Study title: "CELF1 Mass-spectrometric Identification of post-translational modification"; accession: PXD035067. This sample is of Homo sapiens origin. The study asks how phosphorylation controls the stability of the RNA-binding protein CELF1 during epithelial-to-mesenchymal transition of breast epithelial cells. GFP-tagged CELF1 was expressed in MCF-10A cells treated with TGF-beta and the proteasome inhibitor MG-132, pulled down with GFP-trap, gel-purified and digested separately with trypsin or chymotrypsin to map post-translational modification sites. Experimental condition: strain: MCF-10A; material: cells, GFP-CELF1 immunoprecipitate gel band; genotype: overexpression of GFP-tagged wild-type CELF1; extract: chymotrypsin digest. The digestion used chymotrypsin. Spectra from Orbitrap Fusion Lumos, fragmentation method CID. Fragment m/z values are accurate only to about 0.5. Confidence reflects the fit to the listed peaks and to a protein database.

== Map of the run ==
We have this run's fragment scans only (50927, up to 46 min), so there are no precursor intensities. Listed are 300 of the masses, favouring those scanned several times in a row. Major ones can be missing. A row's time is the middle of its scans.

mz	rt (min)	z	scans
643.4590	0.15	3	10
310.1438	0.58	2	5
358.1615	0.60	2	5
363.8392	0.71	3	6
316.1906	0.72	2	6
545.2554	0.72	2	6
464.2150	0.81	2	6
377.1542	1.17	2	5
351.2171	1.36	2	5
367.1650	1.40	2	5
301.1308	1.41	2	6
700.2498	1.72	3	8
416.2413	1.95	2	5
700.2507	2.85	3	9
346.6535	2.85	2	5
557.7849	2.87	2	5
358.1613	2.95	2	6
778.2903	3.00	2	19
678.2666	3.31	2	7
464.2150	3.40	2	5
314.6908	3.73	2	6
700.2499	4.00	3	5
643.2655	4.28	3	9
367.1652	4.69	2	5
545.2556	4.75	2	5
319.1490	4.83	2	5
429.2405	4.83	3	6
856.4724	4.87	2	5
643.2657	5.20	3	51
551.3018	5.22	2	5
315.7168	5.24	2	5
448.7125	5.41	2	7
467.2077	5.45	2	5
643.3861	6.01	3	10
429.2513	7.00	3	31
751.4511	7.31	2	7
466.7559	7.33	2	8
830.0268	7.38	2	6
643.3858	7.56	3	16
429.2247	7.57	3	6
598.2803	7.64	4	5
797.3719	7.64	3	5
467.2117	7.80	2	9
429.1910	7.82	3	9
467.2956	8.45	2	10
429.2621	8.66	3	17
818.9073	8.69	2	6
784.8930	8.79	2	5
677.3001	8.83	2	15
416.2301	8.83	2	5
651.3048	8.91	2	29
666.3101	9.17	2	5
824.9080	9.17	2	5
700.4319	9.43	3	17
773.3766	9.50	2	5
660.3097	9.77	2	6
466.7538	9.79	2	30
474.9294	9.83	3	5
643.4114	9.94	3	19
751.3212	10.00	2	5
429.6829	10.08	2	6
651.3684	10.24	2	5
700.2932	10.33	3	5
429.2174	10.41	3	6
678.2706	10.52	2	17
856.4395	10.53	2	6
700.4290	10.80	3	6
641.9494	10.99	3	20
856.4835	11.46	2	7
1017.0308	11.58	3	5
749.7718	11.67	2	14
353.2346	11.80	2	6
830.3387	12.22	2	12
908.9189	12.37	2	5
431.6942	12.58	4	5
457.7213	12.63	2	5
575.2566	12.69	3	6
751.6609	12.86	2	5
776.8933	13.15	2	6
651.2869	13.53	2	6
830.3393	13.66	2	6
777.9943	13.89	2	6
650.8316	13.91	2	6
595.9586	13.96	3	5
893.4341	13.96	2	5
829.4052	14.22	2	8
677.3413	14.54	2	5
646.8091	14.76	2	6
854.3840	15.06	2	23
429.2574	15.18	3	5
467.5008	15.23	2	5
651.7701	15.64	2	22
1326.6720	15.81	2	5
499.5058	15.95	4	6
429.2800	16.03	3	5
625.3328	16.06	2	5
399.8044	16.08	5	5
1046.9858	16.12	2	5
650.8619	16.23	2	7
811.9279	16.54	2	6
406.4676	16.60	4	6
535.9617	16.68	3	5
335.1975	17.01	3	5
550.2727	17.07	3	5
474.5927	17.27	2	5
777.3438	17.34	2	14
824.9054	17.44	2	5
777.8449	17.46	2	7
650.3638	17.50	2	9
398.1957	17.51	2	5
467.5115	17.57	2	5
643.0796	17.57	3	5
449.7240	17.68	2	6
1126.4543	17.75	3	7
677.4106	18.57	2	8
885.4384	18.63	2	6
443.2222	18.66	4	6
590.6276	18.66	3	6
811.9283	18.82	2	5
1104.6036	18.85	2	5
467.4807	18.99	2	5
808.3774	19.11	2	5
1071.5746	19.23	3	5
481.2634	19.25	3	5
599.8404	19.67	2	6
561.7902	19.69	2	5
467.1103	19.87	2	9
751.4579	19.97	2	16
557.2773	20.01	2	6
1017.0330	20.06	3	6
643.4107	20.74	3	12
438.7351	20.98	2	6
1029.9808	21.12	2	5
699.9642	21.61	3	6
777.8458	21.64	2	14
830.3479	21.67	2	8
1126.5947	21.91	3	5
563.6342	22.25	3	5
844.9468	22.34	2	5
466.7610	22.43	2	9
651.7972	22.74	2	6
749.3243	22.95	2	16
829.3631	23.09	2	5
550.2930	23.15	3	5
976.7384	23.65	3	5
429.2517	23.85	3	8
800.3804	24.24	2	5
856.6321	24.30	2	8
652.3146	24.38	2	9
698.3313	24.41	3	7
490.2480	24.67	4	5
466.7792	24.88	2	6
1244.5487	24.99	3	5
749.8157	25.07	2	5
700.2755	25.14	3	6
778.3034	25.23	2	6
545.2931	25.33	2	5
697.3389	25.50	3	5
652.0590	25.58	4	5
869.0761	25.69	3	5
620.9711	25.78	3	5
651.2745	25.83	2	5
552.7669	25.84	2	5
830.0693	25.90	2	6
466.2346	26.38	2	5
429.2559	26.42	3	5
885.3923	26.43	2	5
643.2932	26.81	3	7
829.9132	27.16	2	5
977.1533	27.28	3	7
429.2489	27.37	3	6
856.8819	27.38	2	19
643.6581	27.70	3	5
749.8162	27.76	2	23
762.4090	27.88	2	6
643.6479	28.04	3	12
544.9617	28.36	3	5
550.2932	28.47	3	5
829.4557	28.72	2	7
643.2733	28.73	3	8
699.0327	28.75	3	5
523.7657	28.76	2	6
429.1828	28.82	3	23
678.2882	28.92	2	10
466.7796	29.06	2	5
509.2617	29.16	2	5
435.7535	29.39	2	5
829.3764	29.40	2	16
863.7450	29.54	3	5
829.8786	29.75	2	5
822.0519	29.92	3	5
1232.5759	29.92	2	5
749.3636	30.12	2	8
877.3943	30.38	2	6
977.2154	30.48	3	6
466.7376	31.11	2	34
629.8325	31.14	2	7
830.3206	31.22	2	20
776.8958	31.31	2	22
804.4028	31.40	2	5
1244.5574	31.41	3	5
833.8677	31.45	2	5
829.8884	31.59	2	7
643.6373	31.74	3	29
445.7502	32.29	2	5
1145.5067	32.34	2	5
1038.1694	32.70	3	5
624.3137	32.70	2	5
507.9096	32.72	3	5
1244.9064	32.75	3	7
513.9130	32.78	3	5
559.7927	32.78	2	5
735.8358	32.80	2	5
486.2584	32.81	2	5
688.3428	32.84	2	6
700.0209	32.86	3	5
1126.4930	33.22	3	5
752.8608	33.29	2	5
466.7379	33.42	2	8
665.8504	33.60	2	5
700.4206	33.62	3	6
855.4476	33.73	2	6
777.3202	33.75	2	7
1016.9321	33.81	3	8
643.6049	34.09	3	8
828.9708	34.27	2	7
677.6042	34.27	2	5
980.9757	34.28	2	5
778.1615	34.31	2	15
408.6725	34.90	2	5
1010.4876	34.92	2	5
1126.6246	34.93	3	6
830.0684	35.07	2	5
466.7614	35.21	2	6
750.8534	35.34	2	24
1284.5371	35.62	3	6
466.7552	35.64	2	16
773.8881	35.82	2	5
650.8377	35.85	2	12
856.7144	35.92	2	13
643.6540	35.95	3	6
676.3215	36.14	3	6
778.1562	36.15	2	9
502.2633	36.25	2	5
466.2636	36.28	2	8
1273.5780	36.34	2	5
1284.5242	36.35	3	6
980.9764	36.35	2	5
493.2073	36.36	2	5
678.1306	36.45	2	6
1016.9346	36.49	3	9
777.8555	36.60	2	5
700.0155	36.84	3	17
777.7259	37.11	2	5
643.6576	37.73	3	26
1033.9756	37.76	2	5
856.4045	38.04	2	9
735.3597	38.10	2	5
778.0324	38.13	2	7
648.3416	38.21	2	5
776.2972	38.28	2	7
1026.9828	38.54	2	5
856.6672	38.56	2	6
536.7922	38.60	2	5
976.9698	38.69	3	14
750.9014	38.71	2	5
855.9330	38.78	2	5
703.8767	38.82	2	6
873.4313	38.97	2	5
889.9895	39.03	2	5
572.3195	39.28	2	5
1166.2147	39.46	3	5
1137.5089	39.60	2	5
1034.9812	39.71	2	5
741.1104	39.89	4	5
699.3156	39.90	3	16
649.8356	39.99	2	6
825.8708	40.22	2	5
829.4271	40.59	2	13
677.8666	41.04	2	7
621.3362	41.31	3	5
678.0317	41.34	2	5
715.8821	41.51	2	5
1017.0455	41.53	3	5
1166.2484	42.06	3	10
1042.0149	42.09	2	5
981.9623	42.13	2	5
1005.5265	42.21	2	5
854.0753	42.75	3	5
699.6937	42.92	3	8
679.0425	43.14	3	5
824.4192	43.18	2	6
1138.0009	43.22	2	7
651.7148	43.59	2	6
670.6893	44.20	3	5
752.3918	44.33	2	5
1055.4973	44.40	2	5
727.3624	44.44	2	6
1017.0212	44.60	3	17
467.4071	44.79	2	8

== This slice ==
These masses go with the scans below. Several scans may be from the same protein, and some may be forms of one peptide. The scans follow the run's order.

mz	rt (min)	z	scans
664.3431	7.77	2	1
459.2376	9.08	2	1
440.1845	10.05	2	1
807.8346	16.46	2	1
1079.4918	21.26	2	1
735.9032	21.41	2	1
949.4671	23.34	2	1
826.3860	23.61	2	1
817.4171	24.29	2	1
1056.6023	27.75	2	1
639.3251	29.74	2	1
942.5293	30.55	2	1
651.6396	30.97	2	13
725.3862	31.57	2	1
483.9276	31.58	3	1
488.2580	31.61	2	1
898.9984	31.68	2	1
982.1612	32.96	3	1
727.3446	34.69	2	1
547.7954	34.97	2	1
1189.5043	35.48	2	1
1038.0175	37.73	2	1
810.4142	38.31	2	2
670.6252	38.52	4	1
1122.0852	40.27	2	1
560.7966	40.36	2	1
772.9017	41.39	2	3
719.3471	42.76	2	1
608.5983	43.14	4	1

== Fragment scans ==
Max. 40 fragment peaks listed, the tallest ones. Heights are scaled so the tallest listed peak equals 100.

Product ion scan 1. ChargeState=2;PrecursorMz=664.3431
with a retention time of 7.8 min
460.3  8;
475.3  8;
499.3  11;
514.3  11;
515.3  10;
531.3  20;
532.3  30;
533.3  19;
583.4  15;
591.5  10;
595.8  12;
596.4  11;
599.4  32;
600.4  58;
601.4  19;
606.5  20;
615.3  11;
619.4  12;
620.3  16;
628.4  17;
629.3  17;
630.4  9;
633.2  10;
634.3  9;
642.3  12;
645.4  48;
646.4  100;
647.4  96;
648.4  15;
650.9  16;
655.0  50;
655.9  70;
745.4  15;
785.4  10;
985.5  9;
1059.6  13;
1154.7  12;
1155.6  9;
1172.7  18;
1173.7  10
Best match: KTLAESDEGKLH - near certain, 99%
Source protein: Nuclear cap-binding protein subunit 1 (NCBP1, Q09161)
Matched peaks:
| m/z | ion |
|---|---|
| 600.4 | y11++ |
| 655.0 | precursor-H2O++ |
| 1172.7 | b11 |
| 745.4 | b7 |
| 583.4 | y5 |
| 1059.6 | b10 |
| 1154.7 | b11-H2O |
| 785.4 | y7 |
| 1173.7 | b11 iso1 |
| 985.5 | y9 |

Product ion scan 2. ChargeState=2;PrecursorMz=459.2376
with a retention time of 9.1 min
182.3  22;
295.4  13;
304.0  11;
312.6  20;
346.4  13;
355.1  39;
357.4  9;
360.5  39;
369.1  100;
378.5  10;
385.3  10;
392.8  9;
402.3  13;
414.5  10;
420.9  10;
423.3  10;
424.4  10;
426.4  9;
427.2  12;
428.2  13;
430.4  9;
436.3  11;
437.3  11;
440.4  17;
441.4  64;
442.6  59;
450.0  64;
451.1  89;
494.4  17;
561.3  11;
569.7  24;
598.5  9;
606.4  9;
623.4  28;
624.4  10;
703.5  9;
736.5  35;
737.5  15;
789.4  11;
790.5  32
Best match: KEVHELY - very likely, 90%
Source protein: RNA-binding protein RO60 (RO60, P10155)
Matched peaks:
| m/z | ion |
|---|---|
| 450.0 | precursor-H2O++ |
| 736.5 | b6 |
| 623.4 | b5 |
| 494.4 | b4 |
| 737.5 | b6 iso1 |
| 295.4 | y2 |
| 561.3 | y4 |
| 789.4 | y6 |
| 624.4 | b5 iso1 |
| 606.4 | b5-NH3 |
| 357.4 | b3 |

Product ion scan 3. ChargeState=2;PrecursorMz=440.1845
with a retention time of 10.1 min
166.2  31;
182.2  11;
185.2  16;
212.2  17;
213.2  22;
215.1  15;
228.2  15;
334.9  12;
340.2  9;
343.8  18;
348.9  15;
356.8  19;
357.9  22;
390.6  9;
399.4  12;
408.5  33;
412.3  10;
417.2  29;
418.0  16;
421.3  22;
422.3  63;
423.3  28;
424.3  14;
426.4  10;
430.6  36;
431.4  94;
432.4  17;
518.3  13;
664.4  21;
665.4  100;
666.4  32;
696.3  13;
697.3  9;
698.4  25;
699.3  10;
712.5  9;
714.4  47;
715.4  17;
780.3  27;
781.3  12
Best match: VDM(ox)GHSAF - toss-up, 55%; else VDMGHSAY - toss-up, 40%
More than one peptide fits the precursor and some of the fragments.
Source protein: Heat shock protein 105 kDa (HSPH1, Q92598), if the peptide is right
Matched peaks for the leading candidate:
| m/z | ion |
|---|---|
| 665.4 | y6 |
| 431.4 | precursor-H2O++ |
| 714.4 | b7 |
| 666.4 | y6 iso1 |
| 166.2 | y1 |
| 780.3 | y7 |
| 715.4 | b7 iso1 |
| 215.1 | b2 |
| 518.3 | y5 |
| 696.3 | b7-H2O |
| 781.3 | y7 iso1 |

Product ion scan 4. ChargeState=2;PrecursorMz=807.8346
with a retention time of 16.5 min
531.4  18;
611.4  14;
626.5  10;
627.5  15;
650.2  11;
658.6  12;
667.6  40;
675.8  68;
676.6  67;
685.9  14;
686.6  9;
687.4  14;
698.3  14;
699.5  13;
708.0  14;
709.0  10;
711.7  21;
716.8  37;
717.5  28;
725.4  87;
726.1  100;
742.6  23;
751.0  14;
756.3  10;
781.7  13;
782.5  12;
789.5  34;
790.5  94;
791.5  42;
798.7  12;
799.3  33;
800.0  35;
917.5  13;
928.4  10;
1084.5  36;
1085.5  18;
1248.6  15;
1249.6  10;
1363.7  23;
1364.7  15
Best match: NHDSEDTEGVHEVF - near certain, 99%
Source protein: Heat shock protein 105 kDa (HSPH1, Q92598)
Matched peaks:
| m/z | ion |
|---|---|
| 725.4 | b13++ |
| 675.8 | b12++ |
| 1084.5 | b10 |
| 1363.7 | y12 |
| 531.4 | y4 |
| 1085.5 | b10 iso1 |
| 1364.7 | y12 iso1 |
| 1248.6 | y11 |
| 611.4 | b11++ |
| 751.0 | y13++ |
| 687.4 | y6 |
| 698.3 | b6 |
| 917.5 | y8 |
| 928.4 | b8 |
| 1249.6 | y11 iso1 |

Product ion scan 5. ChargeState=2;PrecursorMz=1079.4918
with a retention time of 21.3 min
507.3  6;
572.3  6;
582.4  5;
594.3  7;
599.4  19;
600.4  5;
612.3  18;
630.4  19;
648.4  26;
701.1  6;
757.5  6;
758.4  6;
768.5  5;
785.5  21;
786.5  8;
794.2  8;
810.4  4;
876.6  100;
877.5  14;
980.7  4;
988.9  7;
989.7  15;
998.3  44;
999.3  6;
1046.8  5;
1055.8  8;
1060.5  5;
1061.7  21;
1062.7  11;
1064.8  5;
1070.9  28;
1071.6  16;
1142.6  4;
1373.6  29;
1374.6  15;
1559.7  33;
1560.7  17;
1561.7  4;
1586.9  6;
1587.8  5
Best match: RSLLEGEGSSGGGGRGGGSFGGGY - very likely, 90%
Source protein: Keratin, type I cytoskeletal 10 (KRT10, P13645) (or a close relative), a common contaminant
Matched peaks:
| m/z | ion |
|---|---|
| 1559.7 | y19 |
| 1373.6 | y17 |
| 1070.9 | precursor-H2O++ |
| 785.5 | b7 |
| 599.4 | b5 |
| 1560.7 | y19 iso1 |
| 1374.6 | y17 iso1 |
| 786.5 | b7 iso1 |
| 594.3 | b13++ |
| 757.5 | a7 |
| 758.4 | y9 |
| 768.5 | b7-NH3 |
| 600.4 | b5 iso1 |
| 582.4 | b5-NH3 |
| 1142.6 | y14 |

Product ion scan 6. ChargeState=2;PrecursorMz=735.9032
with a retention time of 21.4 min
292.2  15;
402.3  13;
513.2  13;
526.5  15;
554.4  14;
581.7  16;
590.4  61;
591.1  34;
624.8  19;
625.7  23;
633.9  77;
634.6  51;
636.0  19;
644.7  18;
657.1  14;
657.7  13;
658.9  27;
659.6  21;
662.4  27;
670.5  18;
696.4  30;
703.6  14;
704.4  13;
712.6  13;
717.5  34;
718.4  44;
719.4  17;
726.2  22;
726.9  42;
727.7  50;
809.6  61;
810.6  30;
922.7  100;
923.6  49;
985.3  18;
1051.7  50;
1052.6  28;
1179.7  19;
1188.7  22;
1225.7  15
Best match: GPKGRTVIIEQSW - near certain, 99%
Source protein: 60 kDa heat shock protein, mitochondrial (HSPD1, P10809)
Matched peaks:
| m/z | ion |
|---|---|
| 922.7 | b9 |
| 633.9 | b12++ |
| 590.4 | b11++ |
| 809.6 | b8 |
| 1051.7 | b10 |
| 923.6 | b9 iso1 |
| 726.9 | precursor-H2O++ |
| 696.4 | b7 |
| 810.6 | b8 iso1 |
| 1052.6 | b10 iso1 |
| 658.9 | y11++ |
| 662.4 | y5 |
| 1188.7 | y10 |
| 1179.7 | b11 |
| 526.5 | b10++ |
| 292.2 | y2 |
| 402.3 | y3-H2O |

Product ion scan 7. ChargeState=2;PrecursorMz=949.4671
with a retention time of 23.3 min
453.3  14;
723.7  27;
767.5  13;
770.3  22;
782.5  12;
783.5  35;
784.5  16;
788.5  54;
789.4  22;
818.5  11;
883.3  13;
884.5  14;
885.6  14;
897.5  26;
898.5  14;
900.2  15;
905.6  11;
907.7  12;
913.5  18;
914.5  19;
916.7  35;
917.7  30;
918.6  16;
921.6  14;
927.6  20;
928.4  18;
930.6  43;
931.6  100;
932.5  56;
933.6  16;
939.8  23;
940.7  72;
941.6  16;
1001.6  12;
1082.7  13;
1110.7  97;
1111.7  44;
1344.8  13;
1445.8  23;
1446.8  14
Best match: AALQERLDNVPHTPSSY - very likely, 90%
Source protein: Nucleosome assembly protein 1-like 4 (NAP1L4, Q99733)
Matched peaks:
| m/z | ion |
|---|---|
| 1110.7 | b10 |
| 940.7 | precursor-H2O++ |
| 788.5 | y7 |
| 1111.7 | b10 iso1 |
| 723.7 | b13++ |
| 897.5 | b8 |
| 1445.8 | b13 |
| 770.3 | y7-H2O |
| 789.4 | y7 iso1 |
| 453.3 | y4 |
| 1446.8 | b13 iso1 |
| 898.5 | b8 iso1 |
| 1082.7 | a10 |
| 1344.8 | b12 |
| 782.5 | b7 |
| 1001.6 | y9 |

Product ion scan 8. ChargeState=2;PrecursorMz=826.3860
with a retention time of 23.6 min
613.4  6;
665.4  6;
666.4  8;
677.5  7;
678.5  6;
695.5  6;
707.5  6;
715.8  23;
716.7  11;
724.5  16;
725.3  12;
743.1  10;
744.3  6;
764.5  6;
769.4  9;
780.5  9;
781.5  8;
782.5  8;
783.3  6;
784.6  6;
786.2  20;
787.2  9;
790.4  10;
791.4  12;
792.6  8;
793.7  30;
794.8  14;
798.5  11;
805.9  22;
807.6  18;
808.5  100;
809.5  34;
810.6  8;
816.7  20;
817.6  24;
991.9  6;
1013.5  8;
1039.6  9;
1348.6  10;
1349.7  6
Best match: NEKQIANSQDGYVW - very likely, 90%
Source protein: RNA-binding protein RO60 (RO60, P10155)
Matched peaks:
| m/z | ion |
|---|---|
| 817.6 | precursor-H2O++ |
| 724.5 | b13++ |
| 798.5 | b7 |
| 1348.6 | b12 |
| 769.4 | y13++ |
| 780.5 | b7-H2O |
| 1039.6 | y9 |
| 666.4 | b6-H2O |
| 1013.5 | b9 |
| 1349.7 | b12 iso1 |
| 613.4 | b5 |

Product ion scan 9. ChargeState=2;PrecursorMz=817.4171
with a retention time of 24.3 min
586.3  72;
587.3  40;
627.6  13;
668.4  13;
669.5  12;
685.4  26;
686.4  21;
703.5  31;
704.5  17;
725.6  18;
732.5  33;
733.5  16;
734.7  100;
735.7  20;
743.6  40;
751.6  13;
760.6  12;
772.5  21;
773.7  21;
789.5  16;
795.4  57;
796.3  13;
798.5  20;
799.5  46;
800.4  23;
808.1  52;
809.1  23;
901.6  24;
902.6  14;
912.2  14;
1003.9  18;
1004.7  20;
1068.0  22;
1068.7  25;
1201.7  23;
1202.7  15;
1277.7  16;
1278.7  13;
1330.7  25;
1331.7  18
Best match: LGGKNFDEKLVEHF picked at isotope +1 - very likely, 95%
Source protein: Heat shock protein 105 kDa (HSPH1, Q92598)
Matched peaks:
| m/z | ion |
|---|---|
| 734.7 | b13++ |
| 808.1 | precursor-H2O++ |
| 732.5 | b7 |
| 703.5 | y11++ |
| 1330.7 | b12 |
| 901.6 | y7 |
| 1201.7 | b11 |
| 772.5 | y6 |
| 1331.7 | b12 iso1 |
| 733.5 | b7 iso1 |
| 1277.7 | y10 |
| 1202.7 | b11 iso1 |
| 902.6 | y7 iso1 |
| 1278.7 | y10 iso1 |
| 760.6 | y13++ |

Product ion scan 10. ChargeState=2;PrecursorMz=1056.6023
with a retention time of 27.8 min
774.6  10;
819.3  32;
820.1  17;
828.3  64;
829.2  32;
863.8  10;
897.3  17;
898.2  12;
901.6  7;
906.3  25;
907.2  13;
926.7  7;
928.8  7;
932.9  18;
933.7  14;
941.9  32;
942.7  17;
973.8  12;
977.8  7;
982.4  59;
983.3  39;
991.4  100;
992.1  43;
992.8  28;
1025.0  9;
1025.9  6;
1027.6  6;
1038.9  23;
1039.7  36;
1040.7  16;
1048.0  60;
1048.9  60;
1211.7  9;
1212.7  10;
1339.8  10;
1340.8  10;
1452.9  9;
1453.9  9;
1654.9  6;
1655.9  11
Best match: EKEKLNERLAKLSDGVAVL - very likely, 95%
Source protein: 60 kDa heat shock protein, mitochondrial (HSPD1, P10809)
Matched peaks:
| m/z | ion |
|---|---|
| 828.3 | b14++ |
| 1048.0 | precursor-H2O++ |
| 992.1 | y18++ |
| 941.9 | b17++ |
| 1339.8 | b11 |
| 1340.8 | b11 iso1 |
| 863.8 | y16++ |
| 1453.9 | b12 iso1 |
| 1211.7 | b10 |
| 1452.9 | b12 |
| 901.6 | y9 |
| 1654.9 | b14 |
| 1027.6 | b8 |

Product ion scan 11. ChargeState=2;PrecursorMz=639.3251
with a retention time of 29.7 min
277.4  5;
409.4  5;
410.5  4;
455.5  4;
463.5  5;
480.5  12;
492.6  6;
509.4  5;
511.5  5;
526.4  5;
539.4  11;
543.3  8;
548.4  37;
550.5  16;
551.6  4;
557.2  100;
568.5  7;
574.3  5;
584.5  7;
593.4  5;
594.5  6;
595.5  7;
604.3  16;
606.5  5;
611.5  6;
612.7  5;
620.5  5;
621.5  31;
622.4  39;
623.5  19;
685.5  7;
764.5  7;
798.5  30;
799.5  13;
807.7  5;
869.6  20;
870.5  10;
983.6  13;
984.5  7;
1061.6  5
Best match: RAGGIETIANEF - near certain, 99%
Source protein: Heat shock protein 105 kDa (HSPH1, Q92598)
Matched peaks:
| m/z | ion |
|---|---|
| 557.2 | b11++ |
| 798.5 | b8 |
| 869.6 | b9 |
| 799.5 | b8 iso1 |
| 983.6 | b10 |
| 480.5 | y4 |
| 870.5 | b9 iso1 |
| 584.5 | b6 |
| 685.5 | b7 |
| 984.5 | b10 iso1 |
| 593.4 | y5 |
| 409.4 | y3 |
| 455.5 | b5 |

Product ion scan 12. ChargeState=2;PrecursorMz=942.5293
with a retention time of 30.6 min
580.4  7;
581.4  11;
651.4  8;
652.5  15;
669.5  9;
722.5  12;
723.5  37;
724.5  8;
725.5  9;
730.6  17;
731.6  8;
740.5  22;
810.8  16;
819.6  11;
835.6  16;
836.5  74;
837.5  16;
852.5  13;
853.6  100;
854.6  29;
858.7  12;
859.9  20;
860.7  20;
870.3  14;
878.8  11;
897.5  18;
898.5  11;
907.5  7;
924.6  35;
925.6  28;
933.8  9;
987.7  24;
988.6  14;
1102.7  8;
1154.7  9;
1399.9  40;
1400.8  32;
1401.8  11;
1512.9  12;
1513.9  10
Best match: KQDLPSLDEKPRIVVF - near certain, 99%
Source protein: Heat shock protein 105 kDa (HSPH1, Q92598)
Matched peaks:
| m/z | ion |
|---|---|
| 1399.9 | y12 |
| 1400.8 | y12 iso1 |
| 987.7 | y8 |
| 897.5 | b8 |
| 730.6 | y6 |
| 810.8 | b14++ |
| 988.6 | y8 iso1 |
| 1512.9 | y13 |
| 858.7 | y7 |
| 878.8 | y15++ |
| 898.5 | b8 iso1 |
| 1513.9 | y13 iso1 |
| 669.5 | b6 |
| 1154.7 | b10 |
| 933.8 | precursor-H2O++ |
| 1102.7 | y9 |
| 731.6 | y6 iso1 |
| 651.4 | b6-H2O |

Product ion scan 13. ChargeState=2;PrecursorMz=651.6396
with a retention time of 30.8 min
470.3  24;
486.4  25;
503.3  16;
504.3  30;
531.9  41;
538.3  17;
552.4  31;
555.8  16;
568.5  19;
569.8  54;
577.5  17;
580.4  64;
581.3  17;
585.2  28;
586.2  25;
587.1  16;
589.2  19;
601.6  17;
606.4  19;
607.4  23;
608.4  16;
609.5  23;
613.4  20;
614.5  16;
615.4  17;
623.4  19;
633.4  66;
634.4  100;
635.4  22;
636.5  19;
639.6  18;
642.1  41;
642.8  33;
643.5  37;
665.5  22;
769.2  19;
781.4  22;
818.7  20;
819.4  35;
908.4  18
Best match: not identified

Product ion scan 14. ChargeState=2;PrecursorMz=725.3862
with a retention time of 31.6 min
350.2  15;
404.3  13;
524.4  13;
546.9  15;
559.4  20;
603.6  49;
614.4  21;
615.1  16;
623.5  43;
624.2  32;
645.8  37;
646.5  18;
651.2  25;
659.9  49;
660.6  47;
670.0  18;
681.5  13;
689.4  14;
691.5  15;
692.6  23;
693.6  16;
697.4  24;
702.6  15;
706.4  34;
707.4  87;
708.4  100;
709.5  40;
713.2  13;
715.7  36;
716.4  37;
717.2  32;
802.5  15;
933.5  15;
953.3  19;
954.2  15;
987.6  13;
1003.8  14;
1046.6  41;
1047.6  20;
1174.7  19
Best match: SFDLGKGEVIKAW - near certain, 99%
Source protein: Peptidyl-prolyl cis-trans isomerase FKBP4 (FKBP4, Q02790)
Matched peaks:
| m/z | ion |
|---|---|
| 623.5 | b12++ |
| 1046.6 | b10 |
| 716.4 | precursor-H2O++ |
| 1047.6 | b10 iso1 |
| 1174.7 | b11 |
| 933.5 | b9 |
| 350.2 | b3 |
| 802.5 | y7 |
| 987.6 | y9 |
| 404.3 | y3 |

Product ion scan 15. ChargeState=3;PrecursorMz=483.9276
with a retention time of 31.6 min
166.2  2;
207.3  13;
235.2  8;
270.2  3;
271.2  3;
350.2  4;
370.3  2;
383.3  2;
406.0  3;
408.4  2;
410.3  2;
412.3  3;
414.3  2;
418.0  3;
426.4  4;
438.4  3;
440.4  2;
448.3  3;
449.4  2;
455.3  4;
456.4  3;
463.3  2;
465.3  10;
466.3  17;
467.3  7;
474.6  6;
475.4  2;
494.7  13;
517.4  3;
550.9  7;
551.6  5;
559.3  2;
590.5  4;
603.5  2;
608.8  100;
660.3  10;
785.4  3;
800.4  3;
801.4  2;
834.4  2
Best match: SFDLGKGEVIKAW - near certain, 99%
Source protein: Peptidyl-prolyl cis-trans isomerase FKBP4 (FKBP4, Q02790)
Matched peaks:
| m/z | ion |
|---|---|
| 608.8 | y11++ |
| 207.3 | a2 |
| 494.7 | y9++ |
| 235.2 | b2 |
| 550.9 | y10++ |
| 350.2 | b3 |
| 517.4 | y4 |
| 418.0 | b8++ |
| 463.3 | b4 |
| 834.4 | b8 |

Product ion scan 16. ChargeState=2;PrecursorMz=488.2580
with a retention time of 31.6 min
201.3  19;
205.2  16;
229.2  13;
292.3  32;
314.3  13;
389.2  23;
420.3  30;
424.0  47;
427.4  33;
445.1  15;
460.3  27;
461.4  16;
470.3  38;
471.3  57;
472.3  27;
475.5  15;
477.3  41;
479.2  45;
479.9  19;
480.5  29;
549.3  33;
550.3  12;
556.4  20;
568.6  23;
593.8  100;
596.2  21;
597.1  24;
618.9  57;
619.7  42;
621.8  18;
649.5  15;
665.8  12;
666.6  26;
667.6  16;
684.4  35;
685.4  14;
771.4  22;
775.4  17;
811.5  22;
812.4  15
Compared with scan 6, the neutral mass is about 495.29 Da lighter. Shared peaks include scan 6's y2. Shifted by that mass: scan 6's b7 to 201.3 (b2 here), b8 to 314.3 (b3 here), b9 to 427.4 (b4 here), b10 to 556.4 (b5 here), b11 to 684.4 (b6 here).
Best match: TVIIEQSW - near certain, 99%
Source protein: 60 kDa heat shock protein, mitochondrial (HSPD1, P10809)
Matched peaks:
| m/z | ion |
|---|---|
| 479.2 | precursor-H2O++ |
| 684.4 | b6 |
| 427.4 | b4 |
| 549.3 | y4 |
| 292.3 | y2 |
| 420.3 | y3 |
| 666.6 | b6-H2O |
| 771.4 | b7 |
| 556.4 | b5 |
| 201.3 | b2 |
| 775.4 | y6 |
| 205.2 | y1 |
| 685.4 | b6 iso1 |
| 314.3 | b3 |
| 550.3 | y4 iso1 |

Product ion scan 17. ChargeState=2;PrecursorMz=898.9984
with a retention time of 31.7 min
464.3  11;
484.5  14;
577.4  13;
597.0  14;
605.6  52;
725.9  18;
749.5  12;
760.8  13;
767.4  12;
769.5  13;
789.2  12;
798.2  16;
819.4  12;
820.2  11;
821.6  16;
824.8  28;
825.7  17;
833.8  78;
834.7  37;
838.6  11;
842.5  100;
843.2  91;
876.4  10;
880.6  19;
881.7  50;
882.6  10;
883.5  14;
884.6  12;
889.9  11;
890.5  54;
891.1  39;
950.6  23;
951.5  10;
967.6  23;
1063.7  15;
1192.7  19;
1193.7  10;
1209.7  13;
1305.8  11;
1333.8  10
Best match: RRNVQALEIELQSQL - very likely, 90%
Source protein: Keratin, type I cytoskeletal 10 (KRT10, P13645) (or a close relative), a common contaminant
Matched peaks:
| m/z | ion |
|---|---|
| 833.8 | b14++ |
| 890.5 | precursor-H2O++ |
| 605.6 | b10++ |
| 950.6 | b8-NH3 |
| 967.6 | b8 |
| 1192.7 | b10-NH3 |
| 1063.7 | b9-NH3 |
| 484.5 | b8++ |
| 769.5 | b13++ |
| 1209.7 | b10 |
| 838.6 | b7 |
| 1305.8 | b11-NH3 |
| 1193.7 | b10-NH3 iso1 |
| 951.5 | b8-NH3 iso1 |

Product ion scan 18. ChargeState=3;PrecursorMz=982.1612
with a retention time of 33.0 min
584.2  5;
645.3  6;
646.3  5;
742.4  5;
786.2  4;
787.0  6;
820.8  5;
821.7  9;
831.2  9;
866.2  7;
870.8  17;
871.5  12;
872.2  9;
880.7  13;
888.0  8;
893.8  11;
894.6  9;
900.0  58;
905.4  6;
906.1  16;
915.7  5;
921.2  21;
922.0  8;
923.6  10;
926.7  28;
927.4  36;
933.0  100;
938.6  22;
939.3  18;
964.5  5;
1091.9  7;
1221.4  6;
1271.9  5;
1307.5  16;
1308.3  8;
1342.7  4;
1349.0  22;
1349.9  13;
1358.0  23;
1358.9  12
Best match: KNIGAKLVQDVANNTNEEAGDGTTTATVL - very likely, 90%
Source protein: 60 kDa heat shock protein, mitochondrial (HSPD1, P10809)
Matched peaks:
| m/z | ion |
|---|---|
| 1358.0 | b27++ |
| 938.6 | b28+++ |
| 1307.5 | b26++ |
| 1091.9 | b21++ |
| 1221.4 | b24++ |
| 1271.9 | b25++ |
| 1342.7 | y27-H2O++ |

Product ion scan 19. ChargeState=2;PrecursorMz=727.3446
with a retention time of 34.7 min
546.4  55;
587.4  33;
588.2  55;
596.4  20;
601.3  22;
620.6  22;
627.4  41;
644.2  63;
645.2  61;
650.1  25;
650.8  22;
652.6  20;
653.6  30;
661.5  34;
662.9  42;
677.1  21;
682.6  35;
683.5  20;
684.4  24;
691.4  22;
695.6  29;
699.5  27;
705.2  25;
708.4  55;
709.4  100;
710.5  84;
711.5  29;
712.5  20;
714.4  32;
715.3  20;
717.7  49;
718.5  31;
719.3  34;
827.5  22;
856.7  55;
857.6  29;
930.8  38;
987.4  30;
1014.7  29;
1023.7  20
Best match: NDELEIIEGM(ox)KF - very likely, 90%
Source protein: 60 kDa heat shock protein, mitochondrial (HSPD1, P10809)
Matched peaks:
| m/z | ion |
|---|---|
| 627.4 | y5 |
| 714.4 | b6 |
| 827.5 | b7 |
| 601.3 | b5 |

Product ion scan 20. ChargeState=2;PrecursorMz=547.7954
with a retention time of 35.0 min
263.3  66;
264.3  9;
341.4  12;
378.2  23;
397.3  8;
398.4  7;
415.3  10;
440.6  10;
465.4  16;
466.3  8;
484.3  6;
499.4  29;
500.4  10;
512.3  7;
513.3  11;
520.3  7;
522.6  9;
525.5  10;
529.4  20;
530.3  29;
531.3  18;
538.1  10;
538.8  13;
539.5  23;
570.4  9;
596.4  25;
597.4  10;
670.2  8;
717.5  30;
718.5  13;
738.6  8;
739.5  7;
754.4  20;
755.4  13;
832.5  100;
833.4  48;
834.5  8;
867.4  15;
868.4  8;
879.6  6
Best match: KVLGTAFDPF - near certain, 99%
Source protein: Heat shock protein 105 kDa (HSPH1, Q92598)
Matched peaks:
| m/z | ion |
|---|---|
| 832.5 | b8 |
| 263.3 | y2 |
| 833.4 | b8 iso1 |
| 717.5 | b7 |
| 499.4 | b5 |
| 596.4 | y5 |
| 378.2 | y3 |
| 754.4 | y7 |
| 465.4 | b9++ |
| 867.4 | y8 |
| 718.5 | b7 iso1 |
| 538.8 | precursor-H2O++ |
| 341.4 | b3 |
| 500.4 | b5 iso1 |
| 525.5 | y4 |
| 597.4 | y5 iso1 |
| 570.4 | b6 |
| 868.4 | y8 iso1 |
| 398.4 | b4 |

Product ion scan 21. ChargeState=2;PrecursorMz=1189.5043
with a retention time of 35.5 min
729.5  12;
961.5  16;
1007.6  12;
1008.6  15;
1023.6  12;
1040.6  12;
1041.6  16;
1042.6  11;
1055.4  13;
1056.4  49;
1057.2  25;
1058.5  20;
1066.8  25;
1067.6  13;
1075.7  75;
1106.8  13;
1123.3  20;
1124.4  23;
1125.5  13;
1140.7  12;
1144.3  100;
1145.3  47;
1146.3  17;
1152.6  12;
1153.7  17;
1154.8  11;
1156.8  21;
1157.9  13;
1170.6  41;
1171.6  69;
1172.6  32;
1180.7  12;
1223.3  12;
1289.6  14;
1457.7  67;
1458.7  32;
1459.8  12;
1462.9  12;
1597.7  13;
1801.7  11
Best match: KDVPNPNQDDDDDEGFSFNPL - very likely, 90%
Source protein: Nuclear cap-binding protein subunit 1 (NCBP1, Q09161)
Matched peaks:
| m/z | ion |
|---|---|
| 1075.7 | b19++ |
| 1008.6 | b9 |
| 1597.7 | b14 |
| 1180.7 | precursor-H2O++ |
| 1007.6 | y9-H2O |
| 1140.7 | y10 |
| 1801.7 | b16 |

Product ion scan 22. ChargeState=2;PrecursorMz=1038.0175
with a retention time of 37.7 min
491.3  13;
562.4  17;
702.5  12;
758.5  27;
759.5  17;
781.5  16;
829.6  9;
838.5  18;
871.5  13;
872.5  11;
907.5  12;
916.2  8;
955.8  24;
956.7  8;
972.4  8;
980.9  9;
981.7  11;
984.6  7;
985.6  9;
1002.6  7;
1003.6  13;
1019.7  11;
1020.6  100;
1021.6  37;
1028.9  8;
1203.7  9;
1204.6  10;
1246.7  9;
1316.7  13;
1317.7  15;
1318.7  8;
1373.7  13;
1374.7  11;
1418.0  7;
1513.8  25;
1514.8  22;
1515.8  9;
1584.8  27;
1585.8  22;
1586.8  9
Best match: HSAPPVLPADSSSPAVAPDLF - very likely, 90%
Source protein: Mannosyl-oligosaccharide glucosidase (MOGS, Q13724)
Matched peaks:
| m/z | ion |
|---|---|
| 1584.8 | b17 |
| 1513.8 | b16 |
| 955.8 | b20++ |
| 1514.8 | b16 iso1 |
| 562.4 | y5 |
| 781.5 | b8-H2O |
| 491.3 | y4 |
| 1373.7 | y14 |
| 1003.6 | y10 |
| 702.5 | b7 |
| 1374.7 | y14 iso1 |
| 1246.7 | b13 |
| 829.6 | y8 |
| 985.6 | b10 |
| 1028.9 | precursor-H2O++ |

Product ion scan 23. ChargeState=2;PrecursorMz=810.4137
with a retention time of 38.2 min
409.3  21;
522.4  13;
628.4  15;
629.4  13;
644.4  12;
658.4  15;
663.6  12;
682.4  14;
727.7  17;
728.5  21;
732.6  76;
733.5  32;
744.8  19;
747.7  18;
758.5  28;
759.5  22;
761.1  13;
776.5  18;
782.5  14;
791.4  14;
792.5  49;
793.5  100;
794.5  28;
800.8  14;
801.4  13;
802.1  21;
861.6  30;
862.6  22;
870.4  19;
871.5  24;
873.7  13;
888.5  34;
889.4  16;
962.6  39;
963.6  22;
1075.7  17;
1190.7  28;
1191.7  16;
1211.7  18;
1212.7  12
Best match: SENVDLTEPIISRF - near certain, 99%
Source protein: DNA replication licensing factor MCM2 (MCM2, P49736)
Matched peaks:
| m/z | ion |
|---|---|
| 732.6 | y6 |
| 962.6 | y8 |
| 888.5 | b8 |
| 733.5 | y6 iso1 |
| 861.6 | y7 |
| 1190.7 | y10 |
| 871.5 | b8-NH3 |
| 963.6 | y8 iso1 |
| 409.3 | y3 |
| 870.4 | b8-H2O |
| 1211.7 | b11 |
| 1075.7 | y9 |
| 1191.7 | y10 iso1 |
| 889.4 | b8 iso1 |
| 658.4 | b6 |
| 801.4 | precursor-H2O++ |
| 522.4 | y4 |
| 1212.7 | b11 iso1 |

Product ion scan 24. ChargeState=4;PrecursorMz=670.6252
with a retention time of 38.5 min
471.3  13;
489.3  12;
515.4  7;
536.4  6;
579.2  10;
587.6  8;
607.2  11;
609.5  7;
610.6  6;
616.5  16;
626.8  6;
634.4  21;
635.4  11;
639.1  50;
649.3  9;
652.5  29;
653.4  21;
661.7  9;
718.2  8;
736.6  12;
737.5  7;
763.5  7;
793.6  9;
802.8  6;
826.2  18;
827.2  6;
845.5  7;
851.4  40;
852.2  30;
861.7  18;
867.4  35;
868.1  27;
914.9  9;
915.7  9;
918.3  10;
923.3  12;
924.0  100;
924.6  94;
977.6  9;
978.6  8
Best match: KHGKAPILIATDVASRGLDVEDVKF - very likely, 85%
Source protein: Probable ATP-dependent RNA helicase DDX5 (DDX5, P17844)
Matched peaks:
| m/z | ion |
|---|---|
| 851.4 | y7 |
| 861.7 | y16++ |
| 826.2 | y15++ |
| 736.6 | y6 |
| 918.3 | y17++ |
| 718.2 | y13++ |
| 737.5 | y6 iso1 |
| 515.4 | b10++ |
| 845.5 | b8 |

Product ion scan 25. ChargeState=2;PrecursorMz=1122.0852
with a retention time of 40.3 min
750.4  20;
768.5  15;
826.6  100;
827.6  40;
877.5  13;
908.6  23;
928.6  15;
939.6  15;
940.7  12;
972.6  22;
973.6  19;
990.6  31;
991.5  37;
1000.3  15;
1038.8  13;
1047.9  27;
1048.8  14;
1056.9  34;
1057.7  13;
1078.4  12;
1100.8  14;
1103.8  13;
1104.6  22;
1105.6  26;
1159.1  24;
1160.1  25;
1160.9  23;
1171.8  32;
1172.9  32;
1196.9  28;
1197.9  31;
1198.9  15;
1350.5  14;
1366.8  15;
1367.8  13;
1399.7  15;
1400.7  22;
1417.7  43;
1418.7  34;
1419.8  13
Best match: VFESGSAQAGGNQALPRLAGSLL - very likely, 90%
Source protein: Mannosyl-oligosaccharide glucosidase (MOGS, Q13724)
Matched peaks:
| m/z | ion |
|---|---|
| 826.6 | y8 |
| 1417.7 | b15 |
| 827.6 | y8 iso1 |
| 991.5 | b11 |
| 1056.9 | b22++ |
| 1418.7 | b15 iso1 |
| 1105.6 | b12 |
| 1400.7 | b15-NH3 |
| 1399.7 | b15-H2O |
| 1000.3 | b21++ |
| 939.6 | y9 |
| 1366.8 | y14 |
| 877.5 | b9 |
| 1367.8 | y14 iso1 |

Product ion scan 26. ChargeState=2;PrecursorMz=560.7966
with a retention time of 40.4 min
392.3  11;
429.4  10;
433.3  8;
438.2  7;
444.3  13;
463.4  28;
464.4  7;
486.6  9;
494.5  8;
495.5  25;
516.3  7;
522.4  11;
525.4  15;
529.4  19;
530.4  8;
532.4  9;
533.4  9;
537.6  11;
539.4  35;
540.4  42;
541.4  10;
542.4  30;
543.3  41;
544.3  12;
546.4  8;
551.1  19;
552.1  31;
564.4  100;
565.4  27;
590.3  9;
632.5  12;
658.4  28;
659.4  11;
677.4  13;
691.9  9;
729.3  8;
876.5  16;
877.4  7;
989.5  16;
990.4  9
Best match: SVEQITAM(ox)LL - near certain, 99%
Source protein: Heat shock protein 105 kDa (HSPH1, Q92598)
Matched peaks:
| m/z | ion |
|---|---|
| 564.4 | y5 |
| 539.4 | b5-H2O |
| 552.1 | precursor-H2O++ |
| 658.4 | b6 |
| 463.4 | y4 |
| 565.4 | y5 iso1 |
| 989.5 | b9 |
| 876.5 | b8 |
| 444.3 | b4 |
| 677.4 | y6 |
| 392.3 | y3 |
| 990.4 | b9 iso1 |
| 729.3 | b7 |
| 464.4 | y4 iso1 |
| 877.4 | b8 iso1 |

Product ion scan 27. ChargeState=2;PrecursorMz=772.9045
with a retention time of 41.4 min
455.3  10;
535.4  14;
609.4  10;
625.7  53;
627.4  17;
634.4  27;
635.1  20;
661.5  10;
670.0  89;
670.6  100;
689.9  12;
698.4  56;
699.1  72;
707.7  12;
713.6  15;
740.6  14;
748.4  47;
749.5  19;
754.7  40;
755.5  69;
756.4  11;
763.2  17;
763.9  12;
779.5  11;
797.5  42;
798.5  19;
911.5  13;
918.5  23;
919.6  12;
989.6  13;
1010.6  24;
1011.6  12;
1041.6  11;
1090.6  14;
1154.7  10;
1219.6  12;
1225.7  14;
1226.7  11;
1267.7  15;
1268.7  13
Best match: VIIAEDVDGEALSTL - likely, 70%
Source protein: 60 kDa heat shock protein, mitochondrial (HSPD1, P10809), if the peptide is right
Matched peaks:
| m/z | ion |
|---|---|
| 1225.7 | b12 |
| 740.6 | b7 |
| 1219.6 | y12 |
| 763.9 | precursor-H2O++ |
| 1041.6 | b10 |
| 1226.7 | b12 iso1 |

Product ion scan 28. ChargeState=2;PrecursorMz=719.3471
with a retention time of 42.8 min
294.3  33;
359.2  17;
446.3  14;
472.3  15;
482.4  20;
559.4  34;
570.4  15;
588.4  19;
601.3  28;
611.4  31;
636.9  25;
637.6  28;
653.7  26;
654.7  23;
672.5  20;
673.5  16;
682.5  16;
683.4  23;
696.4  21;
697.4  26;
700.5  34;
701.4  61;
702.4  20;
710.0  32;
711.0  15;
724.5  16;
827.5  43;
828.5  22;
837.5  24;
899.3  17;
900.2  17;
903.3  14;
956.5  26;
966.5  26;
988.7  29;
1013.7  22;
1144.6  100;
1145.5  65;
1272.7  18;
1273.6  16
Compared with scan 19, the neutral mass is about 16.00 Da lighter. The peaks in common include that scan's b5 and b7. Moved by the same mass: scan 19's y5 to 611.4.
Best match: NDELEIIEGMKF - near certain, 99%
Source protein: 60 kDa heat shock protein, mitochondrial (HSPD1, P10809)
Matched peaks:
| m/z | ion |
|---|---|
| 1144.6 | b10 |
| 1145.5 | b10 iso1 |
| 827.5 | b7 |
| 294.3 | y2 |
| 710.0 | precursor-H2O++ |
| 611.4 | y5 |
| 601.3 | b5 |
| 966.5 | y8 |
| 697.4 | b6-NH3 |
| 956.5 | b8 |
| 636.9 | b11++ |
| 837.5 | y7 |
| 828.5 | b7 iso1 |
| 1013.7 | b9 |
| 696.4 | b6-H2O |
| 482.4 | y4 |
| 1272.7 | b11 |
| 359.2 | b3 |
| 724.5 | y6 |
| 1273.6 | b11 iso1 |
| 472.3 | b4 |

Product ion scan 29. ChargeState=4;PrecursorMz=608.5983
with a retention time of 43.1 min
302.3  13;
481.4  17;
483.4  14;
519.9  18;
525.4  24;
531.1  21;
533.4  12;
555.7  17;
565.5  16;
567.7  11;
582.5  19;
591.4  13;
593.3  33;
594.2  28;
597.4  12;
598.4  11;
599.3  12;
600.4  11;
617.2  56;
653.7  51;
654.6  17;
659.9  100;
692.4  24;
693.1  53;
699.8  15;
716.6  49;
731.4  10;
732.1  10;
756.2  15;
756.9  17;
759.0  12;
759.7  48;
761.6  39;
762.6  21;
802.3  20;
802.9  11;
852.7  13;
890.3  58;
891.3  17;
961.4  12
Best match: RVAGVVAPTLPREDLEKIIAHF - very likely, 90%
Source protein: ATP-dependent DNA helicase Q1 (RECQL, P46063)
Matched peaks:
| m/z | ion |
|---|---|
| 890.3 | y15++ |
| 582.5 | b6 |
| 483.4 | b5 |
| 852.7 | b16++ |
| 731.4 | b14++ |

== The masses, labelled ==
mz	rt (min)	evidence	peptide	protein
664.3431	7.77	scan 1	KTLAESDEGKLH	NCBP1
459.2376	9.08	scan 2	KEVHELY	RO60
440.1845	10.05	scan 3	VDM(ox)GHSAF (uncertain)	HSPH1, if the peptide is right
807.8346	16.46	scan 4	NHDSEDTEGVHEVF	HSPH1
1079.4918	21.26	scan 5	RSLLEGEGSSGGGGRGGGSFGGGY	KRT10 (or a close relative), a contaminant
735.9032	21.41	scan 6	GPKGRTVIIEQSW	HSPD1
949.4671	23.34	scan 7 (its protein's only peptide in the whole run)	AALQERLDNVPHTPSSY	NAP1L4 (rests on one peptide)
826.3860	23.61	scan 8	NEKQIANSQDGYVW	RO60
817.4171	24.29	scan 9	LGGKNFDEKLVEHF picked at isotope +1	HSPH1
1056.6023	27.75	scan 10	EKEKLNERLAKLSDGVAVL	HSPD1
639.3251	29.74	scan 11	RAGGIETIANEF	HSPH1
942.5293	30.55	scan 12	KQDLPSLDEKPRIVVF	HSPH1
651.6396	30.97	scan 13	no label	-
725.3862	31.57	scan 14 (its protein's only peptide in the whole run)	SFDLGKGEVIKAW	FKBP4 (rests on one peptide)
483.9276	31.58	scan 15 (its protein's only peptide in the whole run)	SFDLGKGEVIKAW	FKBP4 (rests on one peptide)
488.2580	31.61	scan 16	TVIIEQSW	HSPD1
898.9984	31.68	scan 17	RRNVQALEIELQSQL	KRT10 (or a close relative), a contaminant
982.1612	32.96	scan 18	KNIGAKLVQDVANNTNEEAGDGTTTATVL	HSPD1
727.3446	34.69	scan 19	NDELEIIEGM(ox)KF	HSPD1
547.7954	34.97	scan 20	KVLGTAFDPF	HSPH1
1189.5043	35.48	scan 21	KDVPNPNQDDDDDEGFSFNPL	NCBP1
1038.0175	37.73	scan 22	HSAPPVLPADSSSPAVAPDLF	MOGS
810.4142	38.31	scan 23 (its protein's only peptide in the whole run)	SENVDLTEPIISRF	MCM2 (rests on one peptide)
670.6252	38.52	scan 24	KHGKAPILIATDVASRGLDVEDVKF	DDX5
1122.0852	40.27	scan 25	VFESGSAQAGGNQALPRLAGSLL	MOGS
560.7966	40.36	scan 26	SVEQITAM(ox)LL	HSPH1
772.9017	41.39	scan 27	VIIAEDVDGEALSTL (uncertain)	HSPD1, if the peptide is right
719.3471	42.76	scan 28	NDELEIIEGMKF	HSPD1
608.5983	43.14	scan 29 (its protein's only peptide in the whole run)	RVAGVVAPTLPREDLEKIIAHF	RECQL (rests on one peptide)

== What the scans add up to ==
- Scans 1 and 21: 2 peptides of Nuclear cap-binding protein subunit 1 (NCBP1, Q09161). These scans cover residues 522-542 and 574-585 of its 790 residues.
- Scans 2 and 8: 2 peptides of RNA-binding protein RO60 (RO60, P10155). These scans cover residues 12-25 and 207-213 of its 538 residues.
- Scans 4, 9, 11, 12, 20 and 26: 6 peptides of Heat shock protein 105 kDa (HSPH1, Q92598). These scans cover residues 19-30, 113-122, 185-200, 221-244 and 407-420 of its 858 residues. Scan 3 may belong here too.
- Scans 5 and 17: 2 peptides of Keratin, type I cytoskeletal 10 (KRT10, P13645), a common contaminant. These scans cover residues 369-383 and 450-473 of its 584 residues.
- Scans 6, 10, 16, 18, 19 and 28: 5 peptides of 60 kDa heat shock protein, mitochondrial (HSPD1, P10809). These scans cover residues 56-68, 91-119, 208-219 and 386-404 of its 573 residues. Scan 27 may belong here too.
- Scans 22 and 25: 2 peptides of Mannosyl-oligosaccharide glucosidase (MOGS, Q13724). These scans cover residues 75-95 and 335-357 of its 837 residues.